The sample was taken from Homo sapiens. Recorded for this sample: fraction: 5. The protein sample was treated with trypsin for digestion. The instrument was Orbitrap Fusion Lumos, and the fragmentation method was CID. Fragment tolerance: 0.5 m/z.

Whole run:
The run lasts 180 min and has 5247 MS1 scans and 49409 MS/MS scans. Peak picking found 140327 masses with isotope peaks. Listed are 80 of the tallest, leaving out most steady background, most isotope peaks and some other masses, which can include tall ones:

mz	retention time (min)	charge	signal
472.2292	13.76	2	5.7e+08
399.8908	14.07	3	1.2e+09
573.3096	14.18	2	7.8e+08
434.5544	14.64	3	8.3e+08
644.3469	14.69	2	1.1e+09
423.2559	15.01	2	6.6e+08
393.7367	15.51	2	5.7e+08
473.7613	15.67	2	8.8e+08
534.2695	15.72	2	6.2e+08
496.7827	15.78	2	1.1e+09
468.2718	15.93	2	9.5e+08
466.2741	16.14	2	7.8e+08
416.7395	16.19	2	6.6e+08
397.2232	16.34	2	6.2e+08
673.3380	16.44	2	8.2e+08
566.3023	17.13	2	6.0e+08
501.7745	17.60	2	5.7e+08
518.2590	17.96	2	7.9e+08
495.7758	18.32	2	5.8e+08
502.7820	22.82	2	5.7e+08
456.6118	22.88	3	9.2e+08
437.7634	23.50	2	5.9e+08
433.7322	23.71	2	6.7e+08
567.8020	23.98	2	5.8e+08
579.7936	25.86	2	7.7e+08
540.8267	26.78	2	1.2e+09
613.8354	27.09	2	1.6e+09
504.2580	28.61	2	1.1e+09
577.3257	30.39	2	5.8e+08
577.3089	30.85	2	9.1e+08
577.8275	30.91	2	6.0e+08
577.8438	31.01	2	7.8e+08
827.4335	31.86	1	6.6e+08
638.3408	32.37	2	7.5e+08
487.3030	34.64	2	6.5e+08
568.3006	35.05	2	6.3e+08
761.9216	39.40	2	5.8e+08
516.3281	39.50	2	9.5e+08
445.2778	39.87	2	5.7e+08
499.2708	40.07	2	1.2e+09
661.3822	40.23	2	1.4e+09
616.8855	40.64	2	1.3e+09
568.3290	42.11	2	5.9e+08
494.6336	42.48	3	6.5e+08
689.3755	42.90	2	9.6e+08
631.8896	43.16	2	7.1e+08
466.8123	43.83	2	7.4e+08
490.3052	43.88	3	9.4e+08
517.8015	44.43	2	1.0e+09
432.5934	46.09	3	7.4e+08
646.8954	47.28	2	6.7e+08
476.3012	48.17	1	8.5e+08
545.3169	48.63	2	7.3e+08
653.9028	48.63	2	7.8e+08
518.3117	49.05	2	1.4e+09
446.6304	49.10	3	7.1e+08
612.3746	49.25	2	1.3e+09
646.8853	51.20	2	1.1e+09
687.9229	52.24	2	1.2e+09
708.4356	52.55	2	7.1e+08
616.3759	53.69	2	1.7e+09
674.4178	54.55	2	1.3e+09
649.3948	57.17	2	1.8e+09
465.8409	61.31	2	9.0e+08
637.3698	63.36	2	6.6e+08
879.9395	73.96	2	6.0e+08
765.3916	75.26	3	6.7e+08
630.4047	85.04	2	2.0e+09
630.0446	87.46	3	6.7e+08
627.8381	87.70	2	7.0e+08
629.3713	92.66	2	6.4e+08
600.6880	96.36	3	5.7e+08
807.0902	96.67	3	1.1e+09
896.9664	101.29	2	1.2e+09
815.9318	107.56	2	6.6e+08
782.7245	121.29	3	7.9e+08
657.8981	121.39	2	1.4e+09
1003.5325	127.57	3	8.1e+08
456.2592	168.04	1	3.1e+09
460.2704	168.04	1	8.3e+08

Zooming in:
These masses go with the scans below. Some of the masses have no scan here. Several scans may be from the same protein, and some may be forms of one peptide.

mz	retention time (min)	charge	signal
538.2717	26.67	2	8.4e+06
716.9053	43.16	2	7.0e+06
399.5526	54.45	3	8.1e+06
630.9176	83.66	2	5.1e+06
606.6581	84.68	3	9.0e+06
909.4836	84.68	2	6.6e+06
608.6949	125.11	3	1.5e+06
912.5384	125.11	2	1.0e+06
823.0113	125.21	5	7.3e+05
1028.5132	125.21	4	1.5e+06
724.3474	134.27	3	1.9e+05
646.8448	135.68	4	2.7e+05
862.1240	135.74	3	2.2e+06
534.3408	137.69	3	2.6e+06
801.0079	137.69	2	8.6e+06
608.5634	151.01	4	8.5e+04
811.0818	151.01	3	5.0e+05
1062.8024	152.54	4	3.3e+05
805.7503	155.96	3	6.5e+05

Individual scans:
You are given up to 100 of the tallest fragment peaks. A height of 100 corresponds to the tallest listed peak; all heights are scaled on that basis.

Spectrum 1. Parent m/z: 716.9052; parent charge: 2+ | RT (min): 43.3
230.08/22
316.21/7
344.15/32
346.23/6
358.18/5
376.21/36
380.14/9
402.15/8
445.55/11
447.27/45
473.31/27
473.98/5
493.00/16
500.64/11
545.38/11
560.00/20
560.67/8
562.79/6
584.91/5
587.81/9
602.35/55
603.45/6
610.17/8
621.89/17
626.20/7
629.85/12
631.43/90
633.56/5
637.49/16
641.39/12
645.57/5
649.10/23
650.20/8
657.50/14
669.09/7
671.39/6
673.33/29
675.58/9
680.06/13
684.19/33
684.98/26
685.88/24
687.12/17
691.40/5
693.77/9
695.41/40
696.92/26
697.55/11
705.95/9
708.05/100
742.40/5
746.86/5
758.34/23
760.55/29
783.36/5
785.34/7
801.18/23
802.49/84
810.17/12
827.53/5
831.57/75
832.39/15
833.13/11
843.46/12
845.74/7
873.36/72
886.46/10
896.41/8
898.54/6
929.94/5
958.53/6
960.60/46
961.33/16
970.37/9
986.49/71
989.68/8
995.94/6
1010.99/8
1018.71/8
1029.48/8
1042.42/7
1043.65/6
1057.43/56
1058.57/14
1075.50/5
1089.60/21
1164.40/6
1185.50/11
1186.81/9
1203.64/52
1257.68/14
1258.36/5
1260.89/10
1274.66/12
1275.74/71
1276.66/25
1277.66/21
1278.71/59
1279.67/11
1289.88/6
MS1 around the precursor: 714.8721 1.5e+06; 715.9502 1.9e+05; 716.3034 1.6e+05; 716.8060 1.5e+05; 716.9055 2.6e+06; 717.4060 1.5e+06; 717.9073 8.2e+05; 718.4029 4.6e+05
Hits:
1) (tmt)-NEEAEALAK(tmt)	0.99
From: Ras-related protein Rab-23 (RAB23, Q9ULC3)
Identified fragments:
344.15,b1
358.18,y1-18
376.21,y1
447.27,y2
473.31,b2
545.38,y8^2
602.35,b3
603.45,b3+i
631.43,y4
673.33,b4
708.05,p-18^2
742.40,y5-18
760.55,y5
785.34,b5-17
802.49,b5
831.57,y6
832.39,y6+i
873.36,b6
958.53,a7
960.60,y7
986.49,b7
1057.43,b8
1058.57,b8+i
1089.60,y8

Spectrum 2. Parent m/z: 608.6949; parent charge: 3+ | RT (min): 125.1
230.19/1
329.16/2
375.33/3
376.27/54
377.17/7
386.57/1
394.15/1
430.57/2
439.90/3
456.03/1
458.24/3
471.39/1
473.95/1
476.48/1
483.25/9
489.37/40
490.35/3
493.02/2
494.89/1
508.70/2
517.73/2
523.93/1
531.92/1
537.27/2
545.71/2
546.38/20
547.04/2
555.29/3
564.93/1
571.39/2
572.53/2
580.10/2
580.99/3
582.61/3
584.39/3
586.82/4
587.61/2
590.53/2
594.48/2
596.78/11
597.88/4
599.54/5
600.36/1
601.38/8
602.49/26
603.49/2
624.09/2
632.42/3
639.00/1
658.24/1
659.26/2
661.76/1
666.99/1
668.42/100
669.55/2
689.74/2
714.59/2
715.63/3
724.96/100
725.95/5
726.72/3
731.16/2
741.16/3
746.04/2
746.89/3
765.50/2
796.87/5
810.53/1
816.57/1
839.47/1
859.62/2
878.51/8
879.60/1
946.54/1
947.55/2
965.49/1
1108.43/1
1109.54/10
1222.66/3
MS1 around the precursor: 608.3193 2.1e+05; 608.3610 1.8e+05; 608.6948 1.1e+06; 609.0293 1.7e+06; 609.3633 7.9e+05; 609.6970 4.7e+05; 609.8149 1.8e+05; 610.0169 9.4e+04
Hits:
1) (tmt)-VFEC(cam)ISSGIILK(tmt)	0.99
From: Zinc finger RNA-binding protein (ZFR, Q96KR1)
Identified fragments:
376.27,y1
377.17,y1+i
458.24,b2-18
483.25,b6^2
489.37,y2
490.35,y2+i
546.38,b8-18^2
555.29,b8^2
584.39,y3-18
601.38,y9-18^2
602.49,y3
603.49,y3+i
668.42,b10^2
715.63,y4
724.96,b11^2
878.51,b5
879.60,b5+i
1109.54,b8
1222.66,b9

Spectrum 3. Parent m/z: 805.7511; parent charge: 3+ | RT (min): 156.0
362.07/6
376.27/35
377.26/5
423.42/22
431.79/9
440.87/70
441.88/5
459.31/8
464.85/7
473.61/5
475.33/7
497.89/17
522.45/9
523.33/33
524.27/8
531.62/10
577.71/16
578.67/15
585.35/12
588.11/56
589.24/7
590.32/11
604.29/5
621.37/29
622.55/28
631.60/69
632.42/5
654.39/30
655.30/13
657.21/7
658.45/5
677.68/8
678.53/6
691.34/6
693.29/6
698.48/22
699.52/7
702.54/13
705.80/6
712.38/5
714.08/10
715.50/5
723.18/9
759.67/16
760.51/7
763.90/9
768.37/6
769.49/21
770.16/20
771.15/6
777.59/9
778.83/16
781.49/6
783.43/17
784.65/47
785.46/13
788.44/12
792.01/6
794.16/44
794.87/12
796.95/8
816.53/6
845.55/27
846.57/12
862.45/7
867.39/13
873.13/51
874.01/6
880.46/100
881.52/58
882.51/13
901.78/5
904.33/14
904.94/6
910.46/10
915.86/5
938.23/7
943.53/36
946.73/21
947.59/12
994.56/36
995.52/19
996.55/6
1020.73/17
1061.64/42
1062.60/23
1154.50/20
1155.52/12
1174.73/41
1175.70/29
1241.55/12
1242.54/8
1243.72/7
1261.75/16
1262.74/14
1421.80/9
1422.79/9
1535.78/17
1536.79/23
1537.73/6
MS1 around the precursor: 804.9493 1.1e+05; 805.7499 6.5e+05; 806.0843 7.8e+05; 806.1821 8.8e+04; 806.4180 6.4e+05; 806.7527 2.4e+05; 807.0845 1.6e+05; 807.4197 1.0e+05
Hits:
1) (tmt)-LLELFTDLSC(cam)NPEMM(ox)K(tmt)	0.95
From: BRO1 domain-containing protein BROX (BROX, Q5VW32)
Identified fragments:
376.27,y1
377.26,y1+i
440.87,y5^2
497.89,y6^2
523.33,y2
524.27,y2+i
585.35,b3
588.11,b8^2
621.37,y8^2
631.60,b9^2
654.39,y3
655.30,y3+i
698.48,b4
699.52,b4+i
702.54,b10-18^2
759.67,b11-18^2
768.37,b11^2
783.43,y4
845.55,b5
846.57,b5+i
862.45,y5-18
880.46,y5
946.73,b6 or b14^2
994.56,y6
995.52,y6+i
1020.73,b15^2
1061.64,b7
1062.60,b7+i
1154.50,y7
1155.52,y7+i
1174.73,b8
1175.70,b8+i
1241.55,y8
1242.54,y8+i
1261.75,b9
1262.74,b9+i
1421.80,b10
1422.79,b10+i
1535.78,b11

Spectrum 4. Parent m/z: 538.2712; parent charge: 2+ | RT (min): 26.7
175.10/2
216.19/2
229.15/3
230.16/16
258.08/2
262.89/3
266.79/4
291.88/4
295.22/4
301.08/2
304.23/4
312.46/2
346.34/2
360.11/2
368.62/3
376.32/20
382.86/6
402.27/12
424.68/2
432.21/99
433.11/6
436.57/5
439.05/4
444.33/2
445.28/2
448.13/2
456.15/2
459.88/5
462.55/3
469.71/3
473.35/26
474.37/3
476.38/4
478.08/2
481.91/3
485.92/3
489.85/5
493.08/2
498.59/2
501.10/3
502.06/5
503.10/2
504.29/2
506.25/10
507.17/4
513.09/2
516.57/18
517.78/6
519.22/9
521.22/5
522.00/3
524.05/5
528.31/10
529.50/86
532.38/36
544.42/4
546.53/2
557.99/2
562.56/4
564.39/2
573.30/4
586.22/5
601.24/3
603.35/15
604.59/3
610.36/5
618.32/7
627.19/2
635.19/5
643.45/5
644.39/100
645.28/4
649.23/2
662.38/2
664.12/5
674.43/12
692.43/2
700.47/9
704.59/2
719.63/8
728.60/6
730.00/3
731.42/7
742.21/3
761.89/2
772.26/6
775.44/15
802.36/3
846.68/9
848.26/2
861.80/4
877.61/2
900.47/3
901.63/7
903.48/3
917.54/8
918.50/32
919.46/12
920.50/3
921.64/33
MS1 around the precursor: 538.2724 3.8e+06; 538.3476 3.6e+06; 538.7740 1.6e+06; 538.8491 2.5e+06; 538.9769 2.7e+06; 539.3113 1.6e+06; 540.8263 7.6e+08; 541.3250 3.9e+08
Hits:
1) (tmt)-SDPGWER	0.25
2) another sequence or form	0.75
From: Misshapen-like kinase 1 (MINK1, Q8N4C8), if the peptide is right
Identified fragments:
304.23,y2
432.21,b2
433.11,b2+i
473.35,y3-17
474.37,y3-17+i
644.39,y5
645.28,y5+i
901.63,b6

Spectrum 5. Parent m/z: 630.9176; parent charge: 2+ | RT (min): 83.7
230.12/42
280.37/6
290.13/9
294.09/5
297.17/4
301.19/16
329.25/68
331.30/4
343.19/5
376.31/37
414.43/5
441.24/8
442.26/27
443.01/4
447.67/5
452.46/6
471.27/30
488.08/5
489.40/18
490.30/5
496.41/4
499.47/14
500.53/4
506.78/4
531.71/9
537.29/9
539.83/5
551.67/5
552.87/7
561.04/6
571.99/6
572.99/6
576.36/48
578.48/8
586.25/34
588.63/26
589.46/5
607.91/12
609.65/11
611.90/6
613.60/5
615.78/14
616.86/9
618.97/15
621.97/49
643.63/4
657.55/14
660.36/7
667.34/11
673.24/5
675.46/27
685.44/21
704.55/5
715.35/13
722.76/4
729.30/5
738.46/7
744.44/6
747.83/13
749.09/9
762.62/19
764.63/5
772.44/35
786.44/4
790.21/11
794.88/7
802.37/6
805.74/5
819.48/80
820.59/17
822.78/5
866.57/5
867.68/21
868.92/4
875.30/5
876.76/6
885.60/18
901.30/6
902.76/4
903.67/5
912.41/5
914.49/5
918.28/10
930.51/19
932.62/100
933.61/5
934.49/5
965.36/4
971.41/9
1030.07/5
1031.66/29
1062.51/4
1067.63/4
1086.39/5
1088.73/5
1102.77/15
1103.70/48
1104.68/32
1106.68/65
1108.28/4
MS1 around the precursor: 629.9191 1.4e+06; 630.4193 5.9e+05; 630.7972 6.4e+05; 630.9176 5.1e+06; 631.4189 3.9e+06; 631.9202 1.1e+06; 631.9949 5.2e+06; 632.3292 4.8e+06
Hits:
1) (tmt)-VLGSVSLK(tmt)	0.99
From: Peroxisomal biogenesis factor 3 (PEX3, P56589)
Identified fragments:
301.19,a1
329.25,b1
376.31,y1
442.26,b2
471.27,a3 or y2-18
489.40,y2
490.30,y2+i
499.47,b3
500.53,b3+i
576.36,y3
586.25,b4
621.97,p-18^2
657.55,y4-18 or a5
667.34,b5-18
675.46,y4
685.44,b5
762.62,y5
772.44,b6
819.48,y6
820.59,y6+i
885.60,b7
914.49,y7-18
932.62,y7
933.61,y7+i

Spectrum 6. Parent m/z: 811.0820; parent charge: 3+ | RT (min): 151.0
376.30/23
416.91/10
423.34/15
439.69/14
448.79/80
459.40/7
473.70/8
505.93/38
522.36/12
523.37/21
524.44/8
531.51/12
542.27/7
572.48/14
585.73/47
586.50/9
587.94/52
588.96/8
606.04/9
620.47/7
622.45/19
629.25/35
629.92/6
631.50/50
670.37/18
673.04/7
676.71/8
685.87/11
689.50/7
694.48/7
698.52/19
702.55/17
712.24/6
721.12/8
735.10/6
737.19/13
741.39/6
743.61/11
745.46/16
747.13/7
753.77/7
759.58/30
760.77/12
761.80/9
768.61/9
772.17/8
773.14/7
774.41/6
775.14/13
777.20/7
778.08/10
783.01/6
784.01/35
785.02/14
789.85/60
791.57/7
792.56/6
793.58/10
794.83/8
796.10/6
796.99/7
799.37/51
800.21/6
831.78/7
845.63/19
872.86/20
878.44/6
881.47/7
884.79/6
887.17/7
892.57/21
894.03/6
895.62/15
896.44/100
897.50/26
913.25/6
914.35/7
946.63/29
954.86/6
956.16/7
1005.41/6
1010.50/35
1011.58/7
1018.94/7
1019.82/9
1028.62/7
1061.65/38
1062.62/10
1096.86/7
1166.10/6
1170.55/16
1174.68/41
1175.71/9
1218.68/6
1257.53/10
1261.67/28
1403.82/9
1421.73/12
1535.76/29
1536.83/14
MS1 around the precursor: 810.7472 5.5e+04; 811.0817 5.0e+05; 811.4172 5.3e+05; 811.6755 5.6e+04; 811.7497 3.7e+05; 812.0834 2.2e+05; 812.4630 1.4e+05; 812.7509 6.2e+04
Against scan 3, the neutral mass is about 15.99 Da heavier. Shared peaks include that scan's b8^2, b9, b9^2, b10, b11, b11^2, y1 and y2. Moved by the same mass, divided by the ion's charge: scan 3's b15^2 to 1028.62, y3 to 670.37, y4 to 799.37, y5 to 896.44, y5^2 to 448.79.
Hits:
1) (tmt)-LLELFTDLSC(cam)NPEM(ox)M(ox)K(tmt)	0.99
From: BRO1 domain-containing protein BROX (BROX, Q5VW32)
Identified fragments:
376.30,y1
448.79,y5^2
505.93,y6^2
523.37,y2
524.44,y2+i
531.51,b7^2
585.73,y7^2
587.94,b8^2
622.45,b9-18^2
629.25,y8^2
631.50,b9^2
670.37,y3
685.87,y9^2
698.52,b4
702.55,b10-18^2
743.61,y10^2
759.58,b11-18^2
768.61,b11^2
799.37,y4
800.21,y4+i
845.63,b5
878.44,y5-18
881.47,b13^2
896.44,y5
897.50,y5+i
946.63,b6
1010.50,y6
1011.58,y6+i
1028.62,b15^2
1061.65,b7
1062.62,b7+i
1170.55,y7
1174.68,b8
1175.71,b8+i
1257.53,y8
1261.67,b9
1421.73,b10
1535.76,b11
1536.83,b11+i

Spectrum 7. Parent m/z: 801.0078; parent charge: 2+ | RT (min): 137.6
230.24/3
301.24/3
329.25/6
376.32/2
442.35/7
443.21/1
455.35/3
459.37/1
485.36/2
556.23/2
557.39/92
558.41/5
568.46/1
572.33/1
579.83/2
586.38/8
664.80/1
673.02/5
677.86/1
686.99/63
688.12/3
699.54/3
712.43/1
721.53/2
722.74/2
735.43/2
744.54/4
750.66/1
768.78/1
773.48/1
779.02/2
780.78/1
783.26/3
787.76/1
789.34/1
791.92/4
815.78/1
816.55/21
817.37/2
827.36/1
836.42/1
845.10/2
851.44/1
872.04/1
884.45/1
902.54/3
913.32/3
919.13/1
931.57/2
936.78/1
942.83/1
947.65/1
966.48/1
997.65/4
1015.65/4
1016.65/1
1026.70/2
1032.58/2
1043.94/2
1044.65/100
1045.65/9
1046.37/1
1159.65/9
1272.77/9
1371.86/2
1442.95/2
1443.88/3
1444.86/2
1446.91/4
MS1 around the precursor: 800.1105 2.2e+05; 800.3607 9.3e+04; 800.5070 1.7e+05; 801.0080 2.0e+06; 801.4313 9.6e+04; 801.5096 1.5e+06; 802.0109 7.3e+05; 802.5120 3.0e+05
Hits:
1) (tmt)-VLDPFTIK(tmt)PL	0.95
From: Transketolase (TKT, P29401) (or a close relative)
Identified fragments:
301.24,a1
329.25,b1
442.35,b2
443.21,b2+i
557.39,b3
558.41,b3+i
586.38,y3
686.99,b8^2
699.54,y4
735.43,b9^2
791.92,p-18^2
902.54,b6
997.65,b7-18
1015.65,b7
1016.65,b7+i
1026.70,y7-18
1044.65,y7
1045.65,y7+i
1159.65,y8
1272.77,y9

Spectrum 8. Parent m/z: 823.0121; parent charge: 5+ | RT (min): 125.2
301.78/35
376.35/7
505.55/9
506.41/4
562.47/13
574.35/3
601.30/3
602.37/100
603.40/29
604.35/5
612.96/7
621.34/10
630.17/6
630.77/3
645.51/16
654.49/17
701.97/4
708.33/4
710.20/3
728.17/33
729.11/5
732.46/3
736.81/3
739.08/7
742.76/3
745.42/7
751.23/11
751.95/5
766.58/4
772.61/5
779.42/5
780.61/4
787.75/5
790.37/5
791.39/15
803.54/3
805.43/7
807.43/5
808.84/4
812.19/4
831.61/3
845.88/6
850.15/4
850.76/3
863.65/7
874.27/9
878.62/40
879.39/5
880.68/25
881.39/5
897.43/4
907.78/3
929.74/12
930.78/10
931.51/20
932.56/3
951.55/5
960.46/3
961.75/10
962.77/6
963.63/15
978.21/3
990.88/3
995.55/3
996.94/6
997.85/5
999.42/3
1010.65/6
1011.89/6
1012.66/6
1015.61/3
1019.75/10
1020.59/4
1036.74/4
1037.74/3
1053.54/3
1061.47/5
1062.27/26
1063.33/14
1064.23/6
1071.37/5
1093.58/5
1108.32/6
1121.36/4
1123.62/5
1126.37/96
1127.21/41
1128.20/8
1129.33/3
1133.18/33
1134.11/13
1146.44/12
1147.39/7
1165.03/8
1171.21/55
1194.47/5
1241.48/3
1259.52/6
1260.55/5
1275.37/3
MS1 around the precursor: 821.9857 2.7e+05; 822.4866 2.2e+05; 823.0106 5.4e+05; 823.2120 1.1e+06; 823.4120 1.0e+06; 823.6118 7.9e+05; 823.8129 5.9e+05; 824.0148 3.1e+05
Hits:
1) (tmt)-C(cam)SEGSFLLTTFPRPVTVEPM(ox)DQLDDEEGLPEK(tmt)	0.99
From: Non-POU domain-containing octamer-binding protein (NONO, Q15233)
Identified fragments:
301.78,y3^2
376.35,y1
562.47,b8^2
602.37,y3
603.40,y3+i
772.61,y5
880.68,y21^3
897.43,b6
929.74,y22^3
961.75,b15^2
1123.62,b8
1126.37,b18^2

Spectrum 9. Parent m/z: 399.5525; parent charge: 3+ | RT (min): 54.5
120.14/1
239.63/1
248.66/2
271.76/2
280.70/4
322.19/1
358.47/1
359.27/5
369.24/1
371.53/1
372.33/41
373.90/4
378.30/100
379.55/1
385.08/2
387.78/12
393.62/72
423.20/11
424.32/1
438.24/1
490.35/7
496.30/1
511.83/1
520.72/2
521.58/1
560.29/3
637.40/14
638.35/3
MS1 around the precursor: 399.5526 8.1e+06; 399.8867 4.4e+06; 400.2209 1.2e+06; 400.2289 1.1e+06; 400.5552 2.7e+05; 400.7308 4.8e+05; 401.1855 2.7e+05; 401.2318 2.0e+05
Hits:
1) (tmt)-LFFHTM(ox)R	0.99
From: Transketolase (TKT, P29401)
Identified fragments:
271.76,y4-18^2
280.70,y4^2
387.78,b4^2
393.62,p-18^3
423.20,y3
424.32,y3+i
490.35,b2
560.29,y4
637.40,b3
638.35,b3+i

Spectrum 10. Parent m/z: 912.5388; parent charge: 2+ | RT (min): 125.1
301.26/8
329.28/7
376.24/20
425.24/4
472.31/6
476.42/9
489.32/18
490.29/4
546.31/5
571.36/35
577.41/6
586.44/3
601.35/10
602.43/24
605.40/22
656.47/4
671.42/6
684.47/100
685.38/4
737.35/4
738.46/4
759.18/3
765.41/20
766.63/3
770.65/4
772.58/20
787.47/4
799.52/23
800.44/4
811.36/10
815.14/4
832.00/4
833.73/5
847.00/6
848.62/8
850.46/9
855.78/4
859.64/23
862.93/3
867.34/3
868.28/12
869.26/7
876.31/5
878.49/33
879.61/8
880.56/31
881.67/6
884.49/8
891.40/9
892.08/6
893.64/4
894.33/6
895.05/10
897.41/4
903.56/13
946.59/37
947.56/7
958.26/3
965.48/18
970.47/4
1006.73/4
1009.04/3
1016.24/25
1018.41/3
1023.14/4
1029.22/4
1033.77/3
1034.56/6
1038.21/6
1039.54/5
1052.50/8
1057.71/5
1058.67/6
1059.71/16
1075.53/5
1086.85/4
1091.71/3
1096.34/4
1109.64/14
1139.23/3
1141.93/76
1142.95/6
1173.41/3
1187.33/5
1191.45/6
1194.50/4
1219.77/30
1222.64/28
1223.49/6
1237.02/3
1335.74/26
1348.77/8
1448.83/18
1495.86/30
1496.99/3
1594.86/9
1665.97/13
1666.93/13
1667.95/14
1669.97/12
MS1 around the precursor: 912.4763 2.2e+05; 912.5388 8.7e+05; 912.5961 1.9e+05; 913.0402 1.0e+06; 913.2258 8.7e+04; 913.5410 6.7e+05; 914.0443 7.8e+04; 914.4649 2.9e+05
The same neutral mass as scan 2, in a different charge state and at about the same time. Shared peaks include scan 2's b5, b8, b9, y1, y2 and y3.
Hits:
1) (tmt)-VFEC(cam)ISSGIILK(tmt)	0.99
From: Zinc finger RNA-binding protein (ZFR, Q96KR1)
Identified fragments:
301.26,a1
329.28,b1
376.24,y1
472.31,y2-17
476.42,b2
489.32,y2
490.29,y2+i
577.41,a3
601.35,y9-18^2
602.43,y3
605.40,b3
737.35,a4
765.41,b4
772.58,y5
850.46,a5
859.64,y6
878.49,b5
879.61,b5+i
903.56,p-18^2
946.59,y7
965.48,b6
1034.56,b7-18
1052.50,b7
1059.71,y8
1109.64,b8
1219.77,y9
1222.64,b9
1223.49,b9+i
1335.74,b10
1348.77,y10
1448.83,b11
1495.86,y11
1496.99,y11+i

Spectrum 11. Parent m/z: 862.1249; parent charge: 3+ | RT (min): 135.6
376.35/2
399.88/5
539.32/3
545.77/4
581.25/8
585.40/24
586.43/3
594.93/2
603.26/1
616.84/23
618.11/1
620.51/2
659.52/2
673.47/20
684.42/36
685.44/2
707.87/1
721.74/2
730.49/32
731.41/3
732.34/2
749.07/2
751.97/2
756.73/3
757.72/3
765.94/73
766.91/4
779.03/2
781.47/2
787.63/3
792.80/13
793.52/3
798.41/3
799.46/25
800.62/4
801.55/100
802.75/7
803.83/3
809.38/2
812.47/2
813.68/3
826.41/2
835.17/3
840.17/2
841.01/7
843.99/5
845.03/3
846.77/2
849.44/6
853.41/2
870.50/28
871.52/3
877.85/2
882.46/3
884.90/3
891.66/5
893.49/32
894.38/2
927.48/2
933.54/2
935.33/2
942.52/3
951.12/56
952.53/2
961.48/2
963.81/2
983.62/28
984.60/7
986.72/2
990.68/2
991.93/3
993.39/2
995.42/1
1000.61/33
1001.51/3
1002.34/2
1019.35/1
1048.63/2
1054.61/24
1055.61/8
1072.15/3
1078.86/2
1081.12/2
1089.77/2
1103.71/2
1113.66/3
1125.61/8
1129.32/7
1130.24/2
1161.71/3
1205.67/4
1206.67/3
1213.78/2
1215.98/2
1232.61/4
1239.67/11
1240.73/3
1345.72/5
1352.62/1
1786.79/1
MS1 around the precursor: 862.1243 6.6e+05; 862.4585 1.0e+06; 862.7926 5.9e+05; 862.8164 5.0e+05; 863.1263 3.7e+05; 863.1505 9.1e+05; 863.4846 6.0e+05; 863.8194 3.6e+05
Hits:
1) (tmt)-ARPEDYEAALNAALADVPELAR	0.98
From: 1,4-alpha-glucan-branching enzyme (GBE1, Q04446)
Identified fragments:
399.88,b5^2
545.77,b7^2
585.40,y5
586.43,y5+i
616.84,b9^2
620.51,y12^2
673.47,b10^2
684.42,y6
685.44,y6+i
730.49,b11^2
765.94,b12^2
792.80,b13-18^2 or b13-17^2
798.41,b5
799.46,y7
800.62,y7+i
801.55,b13^2
870.50,y8
871.52,y8+i
893.49,b15^2
951.12,b16^2
983.62,y9
984.60,y9+i
1000.61,b17^2
1054.61,y10
1113.66,b19^2
1125.61,y11
1205.67,b21^2
1232.61,b9
1239.67,y12
1240.73,y12+i
1345.72,b10

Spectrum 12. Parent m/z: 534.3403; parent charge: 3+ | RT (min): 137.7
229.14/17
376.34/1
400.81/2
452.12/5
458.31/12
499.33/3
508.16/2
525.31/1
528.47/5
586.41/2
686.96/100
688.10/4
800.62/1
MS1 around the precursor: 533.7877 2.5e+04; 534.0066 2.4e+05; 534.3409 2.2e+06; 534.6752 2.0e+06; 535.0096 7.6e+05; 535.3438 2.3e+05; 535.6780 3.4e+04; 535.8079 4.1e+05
Hits:
1) (tmt)-VLDPFTIK(tmt)PL	0.80
2) another sequence or form	0.20
From: Transketolase (TKT, P29401) (or a close relative), if the peptide is right
Identified fragments:
229.14,y2
452.12,b6^2
499.33,b7-18^2
528.47,p-18^3
586.41,y3
686.96,b8^2
800.62,y5

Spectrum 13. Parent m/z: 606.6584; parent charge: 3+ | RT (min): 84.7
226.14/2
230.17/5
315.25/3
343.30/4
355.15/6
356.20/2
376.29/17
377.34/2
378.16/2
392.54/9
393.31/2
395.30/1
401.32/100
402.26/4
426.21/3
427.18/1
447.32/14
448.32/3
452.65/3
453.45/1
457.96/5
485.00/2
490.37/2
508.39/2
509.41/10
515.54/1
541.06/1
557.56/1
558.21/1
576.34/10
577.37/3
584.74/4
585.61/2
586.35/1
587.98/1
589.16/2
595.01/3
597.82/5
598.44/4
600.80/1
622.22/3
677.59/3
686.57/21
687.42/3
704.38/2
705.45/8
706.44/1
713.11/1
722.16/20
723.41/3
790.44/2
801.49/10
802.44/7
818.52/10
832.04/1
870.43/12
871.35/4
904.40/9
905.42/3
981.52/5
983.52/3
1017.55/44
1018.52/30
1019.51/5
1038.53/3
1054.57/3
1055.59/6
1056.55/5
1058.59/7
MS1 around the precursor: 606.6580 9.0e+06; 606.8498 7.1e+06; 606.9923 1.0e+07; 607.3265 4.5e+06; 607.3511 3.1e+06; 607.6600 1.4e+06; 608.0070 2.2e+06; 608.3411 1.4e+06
Hits:
1) (tmt)-C(cam)VNWDLPQEAK(tmt)	0.99
From: Phosphatidylinositol 3-kinase catalytic subunit type 3 (PIK3C3, Q8NEB9)
Identified fragments:
376.29,y1
377.34,y1+i
401.32,y5^2
447.32,y2
448.32,y2+i
457.96,y6^2
509.41,b6^2
576.34,y3
577.37,y3+i
686.57,b9^2
722.16,b10^2
801.49,y5
802.44,y5+i
904.40,b5
905.42,b5+i
1017.55,b6
1018.52,b6+i

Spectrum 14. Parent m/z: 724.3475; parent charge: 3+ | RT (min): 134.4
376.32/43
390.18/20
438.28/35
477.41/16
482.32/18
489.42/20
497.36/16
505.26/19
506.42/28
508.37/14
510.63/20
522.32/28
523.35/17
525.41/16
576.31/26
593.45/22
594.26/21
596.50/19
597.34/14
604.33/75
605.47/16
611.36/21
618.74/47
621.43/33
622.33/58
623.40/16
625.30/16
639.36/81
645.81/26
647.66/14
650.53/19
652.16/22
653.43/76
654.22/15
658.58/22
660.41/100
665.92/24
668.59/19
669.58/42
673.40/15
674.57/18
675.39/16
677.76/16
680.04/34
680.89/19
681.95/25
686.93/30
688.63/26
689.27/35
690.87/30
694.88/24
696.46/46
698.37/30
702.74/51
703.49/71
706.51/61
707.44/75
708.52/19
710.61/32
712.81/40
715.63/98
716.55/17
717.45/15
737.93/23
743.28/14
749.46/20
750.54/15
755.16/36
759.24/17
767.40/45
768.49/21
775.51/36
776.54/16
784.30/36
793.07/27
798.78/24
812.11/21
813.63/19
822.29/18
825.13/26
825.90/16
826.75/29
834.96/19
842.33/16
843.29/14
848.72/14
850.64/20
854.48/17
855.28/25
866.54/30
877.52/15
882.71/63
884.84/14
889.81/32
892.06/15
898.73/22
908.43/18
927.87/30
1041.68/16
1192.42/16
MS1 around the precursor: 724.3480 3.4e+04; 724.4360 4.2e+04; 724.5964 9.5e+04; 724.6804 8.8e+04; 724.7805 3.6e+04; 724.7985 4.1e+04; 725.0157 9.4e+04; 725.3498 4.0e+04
Hits:
1) (tmt)-DEDWNMGDIVYTLTNR	0.90
From: 1,4-alpha-glucan-branching enzyme (GBE1, Q04446)
Identified fragments:
390.18,y3
576.31,y10^2
604.33,y5
605.47,y5+i
653.43,b9^2
702.74,b10^2
749.46,y6-18
767.40,y6
768.49,y6+i
775.51,b4 or b11-18^2
784.30,b11^2
834.96,b12^2
866.54,y7
882.71,b13-18^2
1192.42,b8

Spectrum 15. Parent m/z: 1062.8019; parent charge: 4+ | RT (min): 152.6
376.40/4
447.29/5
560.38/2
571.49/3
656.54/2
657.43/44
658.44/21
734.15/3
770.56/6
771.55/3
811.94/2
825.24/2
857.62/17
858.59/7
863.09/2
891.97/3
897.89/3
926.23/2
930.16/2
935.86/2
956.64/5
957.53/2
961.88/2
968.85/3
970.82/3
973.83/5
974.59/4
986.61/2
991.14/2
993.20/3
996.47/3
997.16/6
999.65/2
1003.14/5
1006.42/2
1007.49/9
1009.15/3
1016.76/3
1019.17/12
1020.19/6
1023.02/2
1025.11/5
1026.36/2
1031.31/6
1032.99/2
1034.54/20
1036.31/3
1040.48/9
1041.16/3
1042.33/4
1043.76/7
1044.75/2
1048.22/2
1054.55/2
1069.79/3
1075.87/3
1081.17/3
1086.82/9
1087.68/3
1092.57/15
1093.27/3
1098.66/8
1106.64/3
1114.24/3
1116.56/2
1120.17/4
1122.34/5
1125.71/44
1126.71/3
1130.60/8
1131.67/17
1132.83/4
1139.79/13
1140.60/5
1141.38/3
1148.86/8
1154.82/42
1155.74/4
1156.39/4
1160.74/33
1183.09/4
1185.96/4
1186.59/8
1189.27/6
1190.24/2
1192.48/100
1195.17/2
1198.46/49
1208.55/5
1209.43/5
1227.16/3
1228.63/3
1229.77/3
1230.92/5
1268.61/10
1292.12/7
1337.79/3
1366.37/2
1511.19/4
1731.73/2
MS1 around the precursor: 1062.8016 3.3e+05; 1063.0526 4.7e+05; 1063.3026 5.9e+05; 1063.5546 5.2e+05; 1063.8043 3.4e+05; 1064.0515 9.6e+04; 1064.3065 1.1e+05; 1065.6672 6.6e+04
Hits:
1) (tmt)-LLDNMAEFFRPTEQDLQHGNSMNSLSSVSLPLAK(tmt)	0.99
From: Peroxisomal biogenesis factor 3 (PEX3, P56589)
Identified fragments:
376.40,y1
447.29,y2
560.38,y3
571.49,b3
657.43,y4
658.44,y4+i
770.56,y5
771.55,y5+i
857.62,y6
858.59,y6+i
956.64,y7
957.53,y7+i
1019.17,b15^2
1034.54,b25-18^3 or b25-17^3
1040.48,b25^3
1043.76,y8
1044.75,y8+i
1092.57,b27-18^3 or b27-17^3
1106.64,y19^2
1139.79,b17^2

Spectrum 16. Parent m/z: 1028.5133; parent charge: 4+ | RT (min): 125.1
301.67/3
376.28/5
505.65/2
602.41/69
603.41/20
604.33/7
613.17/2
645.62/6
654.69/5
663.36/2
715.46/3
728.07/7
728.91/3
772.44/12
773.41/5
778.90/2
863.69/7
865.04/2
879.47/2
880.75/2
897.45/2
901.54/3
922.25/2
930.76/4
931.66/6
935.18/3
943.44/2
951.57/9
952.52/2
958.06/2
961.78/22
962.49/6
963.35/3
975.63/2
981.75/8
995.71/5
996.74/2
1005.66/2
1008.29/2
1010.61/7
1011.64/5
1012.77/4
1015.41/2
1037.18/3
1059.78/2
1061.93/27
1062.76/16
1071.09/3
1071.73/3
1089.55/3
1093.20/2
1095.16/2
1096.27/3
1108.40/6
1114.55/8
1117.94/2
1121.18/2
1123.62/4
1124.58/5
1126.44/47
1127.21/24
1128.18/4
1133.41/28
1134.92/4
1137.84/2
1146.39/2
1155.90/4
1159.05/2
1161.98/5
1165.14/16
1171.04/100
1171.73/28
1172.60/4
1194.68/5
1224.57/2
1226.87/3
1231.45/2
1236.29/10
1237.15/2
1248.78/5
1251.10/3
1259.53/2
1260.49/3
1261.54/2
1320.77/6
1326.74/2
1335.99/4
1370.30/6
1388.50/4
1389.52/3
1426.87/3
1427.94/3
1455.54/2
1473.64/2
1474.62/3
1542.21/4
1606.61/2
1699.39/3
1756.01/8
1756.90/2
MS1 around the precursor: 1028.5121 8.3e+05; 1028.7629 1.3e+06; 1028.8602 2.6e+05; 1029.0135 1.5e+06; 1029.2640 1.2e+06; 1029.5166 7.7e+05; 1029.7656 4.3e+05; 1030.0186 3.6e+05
Same neutral mass as scan 8, at another charge and at about the same time. Shared peaks include scan 8's b6, b8, b15^2, b18^2, y1, y3 and y5.
Hits:
1) (tmt)-C(cam)SEGSFLLTTFPRPVTVEPM(ox)DQLDDEEGLPEK(tmt)	0.99
From: Non-POU domain-containing octamer-binding protein (NONO, Q15233)
Identified fragments:
376.28,y1
602.41,y3
603.41,y3+i
663.36,b4
715.46,y4
772.44,y5
773.41,y5+i
879.47,b6-18
897.45,b6
901.54,y6
961.78,b15^2
1010.61,b7
1011.64,b7+i
1061.93,b17^2
1123.62,b8
1126.44,b18^2
1224.57,b9
1260.49,y9
1261.54,y9+i

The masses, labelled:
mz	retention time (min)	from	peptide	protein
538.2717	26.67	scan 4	(tmt)-SDPGWER (only a guess)	MINK1, if the peptide is right
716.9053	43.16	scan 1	(tmt)-NEEAEALAK(tmt)	RAB23
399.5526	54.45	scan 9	(tmt)-LFFHTM(ox)R	TKT
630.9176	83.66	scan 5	(tmt)-VLGSVSLK(tmt)	PEX3
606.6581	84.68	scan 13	(tmt)-C(cam)VNWDLPQEAK(tmt)	PIK3C3
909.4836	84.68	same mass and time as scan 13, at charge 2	(tmt)-C(cam)VNWDLPQEAK(tmt)	PIK3C3
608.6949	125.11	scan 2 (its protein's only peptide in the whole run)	(tmt)-VFEC(cam)ISSGIILK(tmt)	ZFR (rests on one peptide)
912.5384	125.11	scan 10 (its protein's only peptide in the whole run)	(tmt)-VFEC(cam)ISSGIILK(tmt)	ZFR (rests on one peptide)
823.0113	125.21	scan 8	(tmt)-C(cam)SEGSFLLTTFPRPVTVEPM(ox)DQLDDEEGLPEK(tmt)	NONO
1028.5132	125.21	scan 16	(tmt)-C(cam)SEGSFLLTTFPRPVTVEPM(ox)DQLDDEEGLPEK(tmt)	NONO
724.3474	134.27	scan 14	(tmt)-DEDWNMGDIVYTLTNR	GBE1
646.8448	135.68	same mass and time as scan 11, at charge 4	(tmt)-ARPEDYEAALNAALADVPELAR	GBE1
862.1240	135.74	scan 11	(tmt)-ARPEDYEAALNAALADVPELAR	GBE1
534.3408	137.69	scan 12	(tmt)-VLDPFTIK(tmt)PL (uncertain)	TKT (or a close relative), if the peptide is right
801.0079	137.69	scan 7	(tmt)-VLDPFTIK(tmt)PL	TKT (or a close relative)
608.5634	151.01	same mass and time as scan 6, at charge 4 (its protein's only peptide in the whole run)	(tmt)-LLELFTDLSC(cam)NPEM(ox)M(ox)K(tmt)	BROX (rests on one peptide)
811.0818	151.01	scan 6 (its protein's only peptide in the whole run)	(tmt)-LLELFTDLSC(cam)NPEM(ox)M(ox)K(tmt)	BROX (rests on one peptide)
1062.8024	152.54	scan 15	(tmt)-LLDNMAEFFRPTEQDLQHGNSMNSLSSVSLPLAK(tmt)	PEX3
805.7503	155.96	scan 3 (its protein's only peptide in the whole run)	(tmt)-LLELFTDLSC(cam)NPEMM(ox)K(tmt)	BROX (rests on one peptide)

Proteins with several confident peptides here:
- Scans 5 and 15: 2 peptides of Peroxisomal biogenesis factor 3 (PEX3, P56589). These scans cover residues 190-197 and 291-324 of its 373 residues.
- Scans 7 and 9: 2 peptides of Transketolase (TKT, P29401). These scans cover residues 51-57 and 531-540 of its 623 residues. 1 of the peptides could also come from a close relative. Scan 12 may belong here too.
- Scans 11 and 14: 2 peptides of 1,4-alpha-glucan-branching enzyme (GBE1, Q04446). These scans cover residues 9-30 and 452-467 of its 702 residues.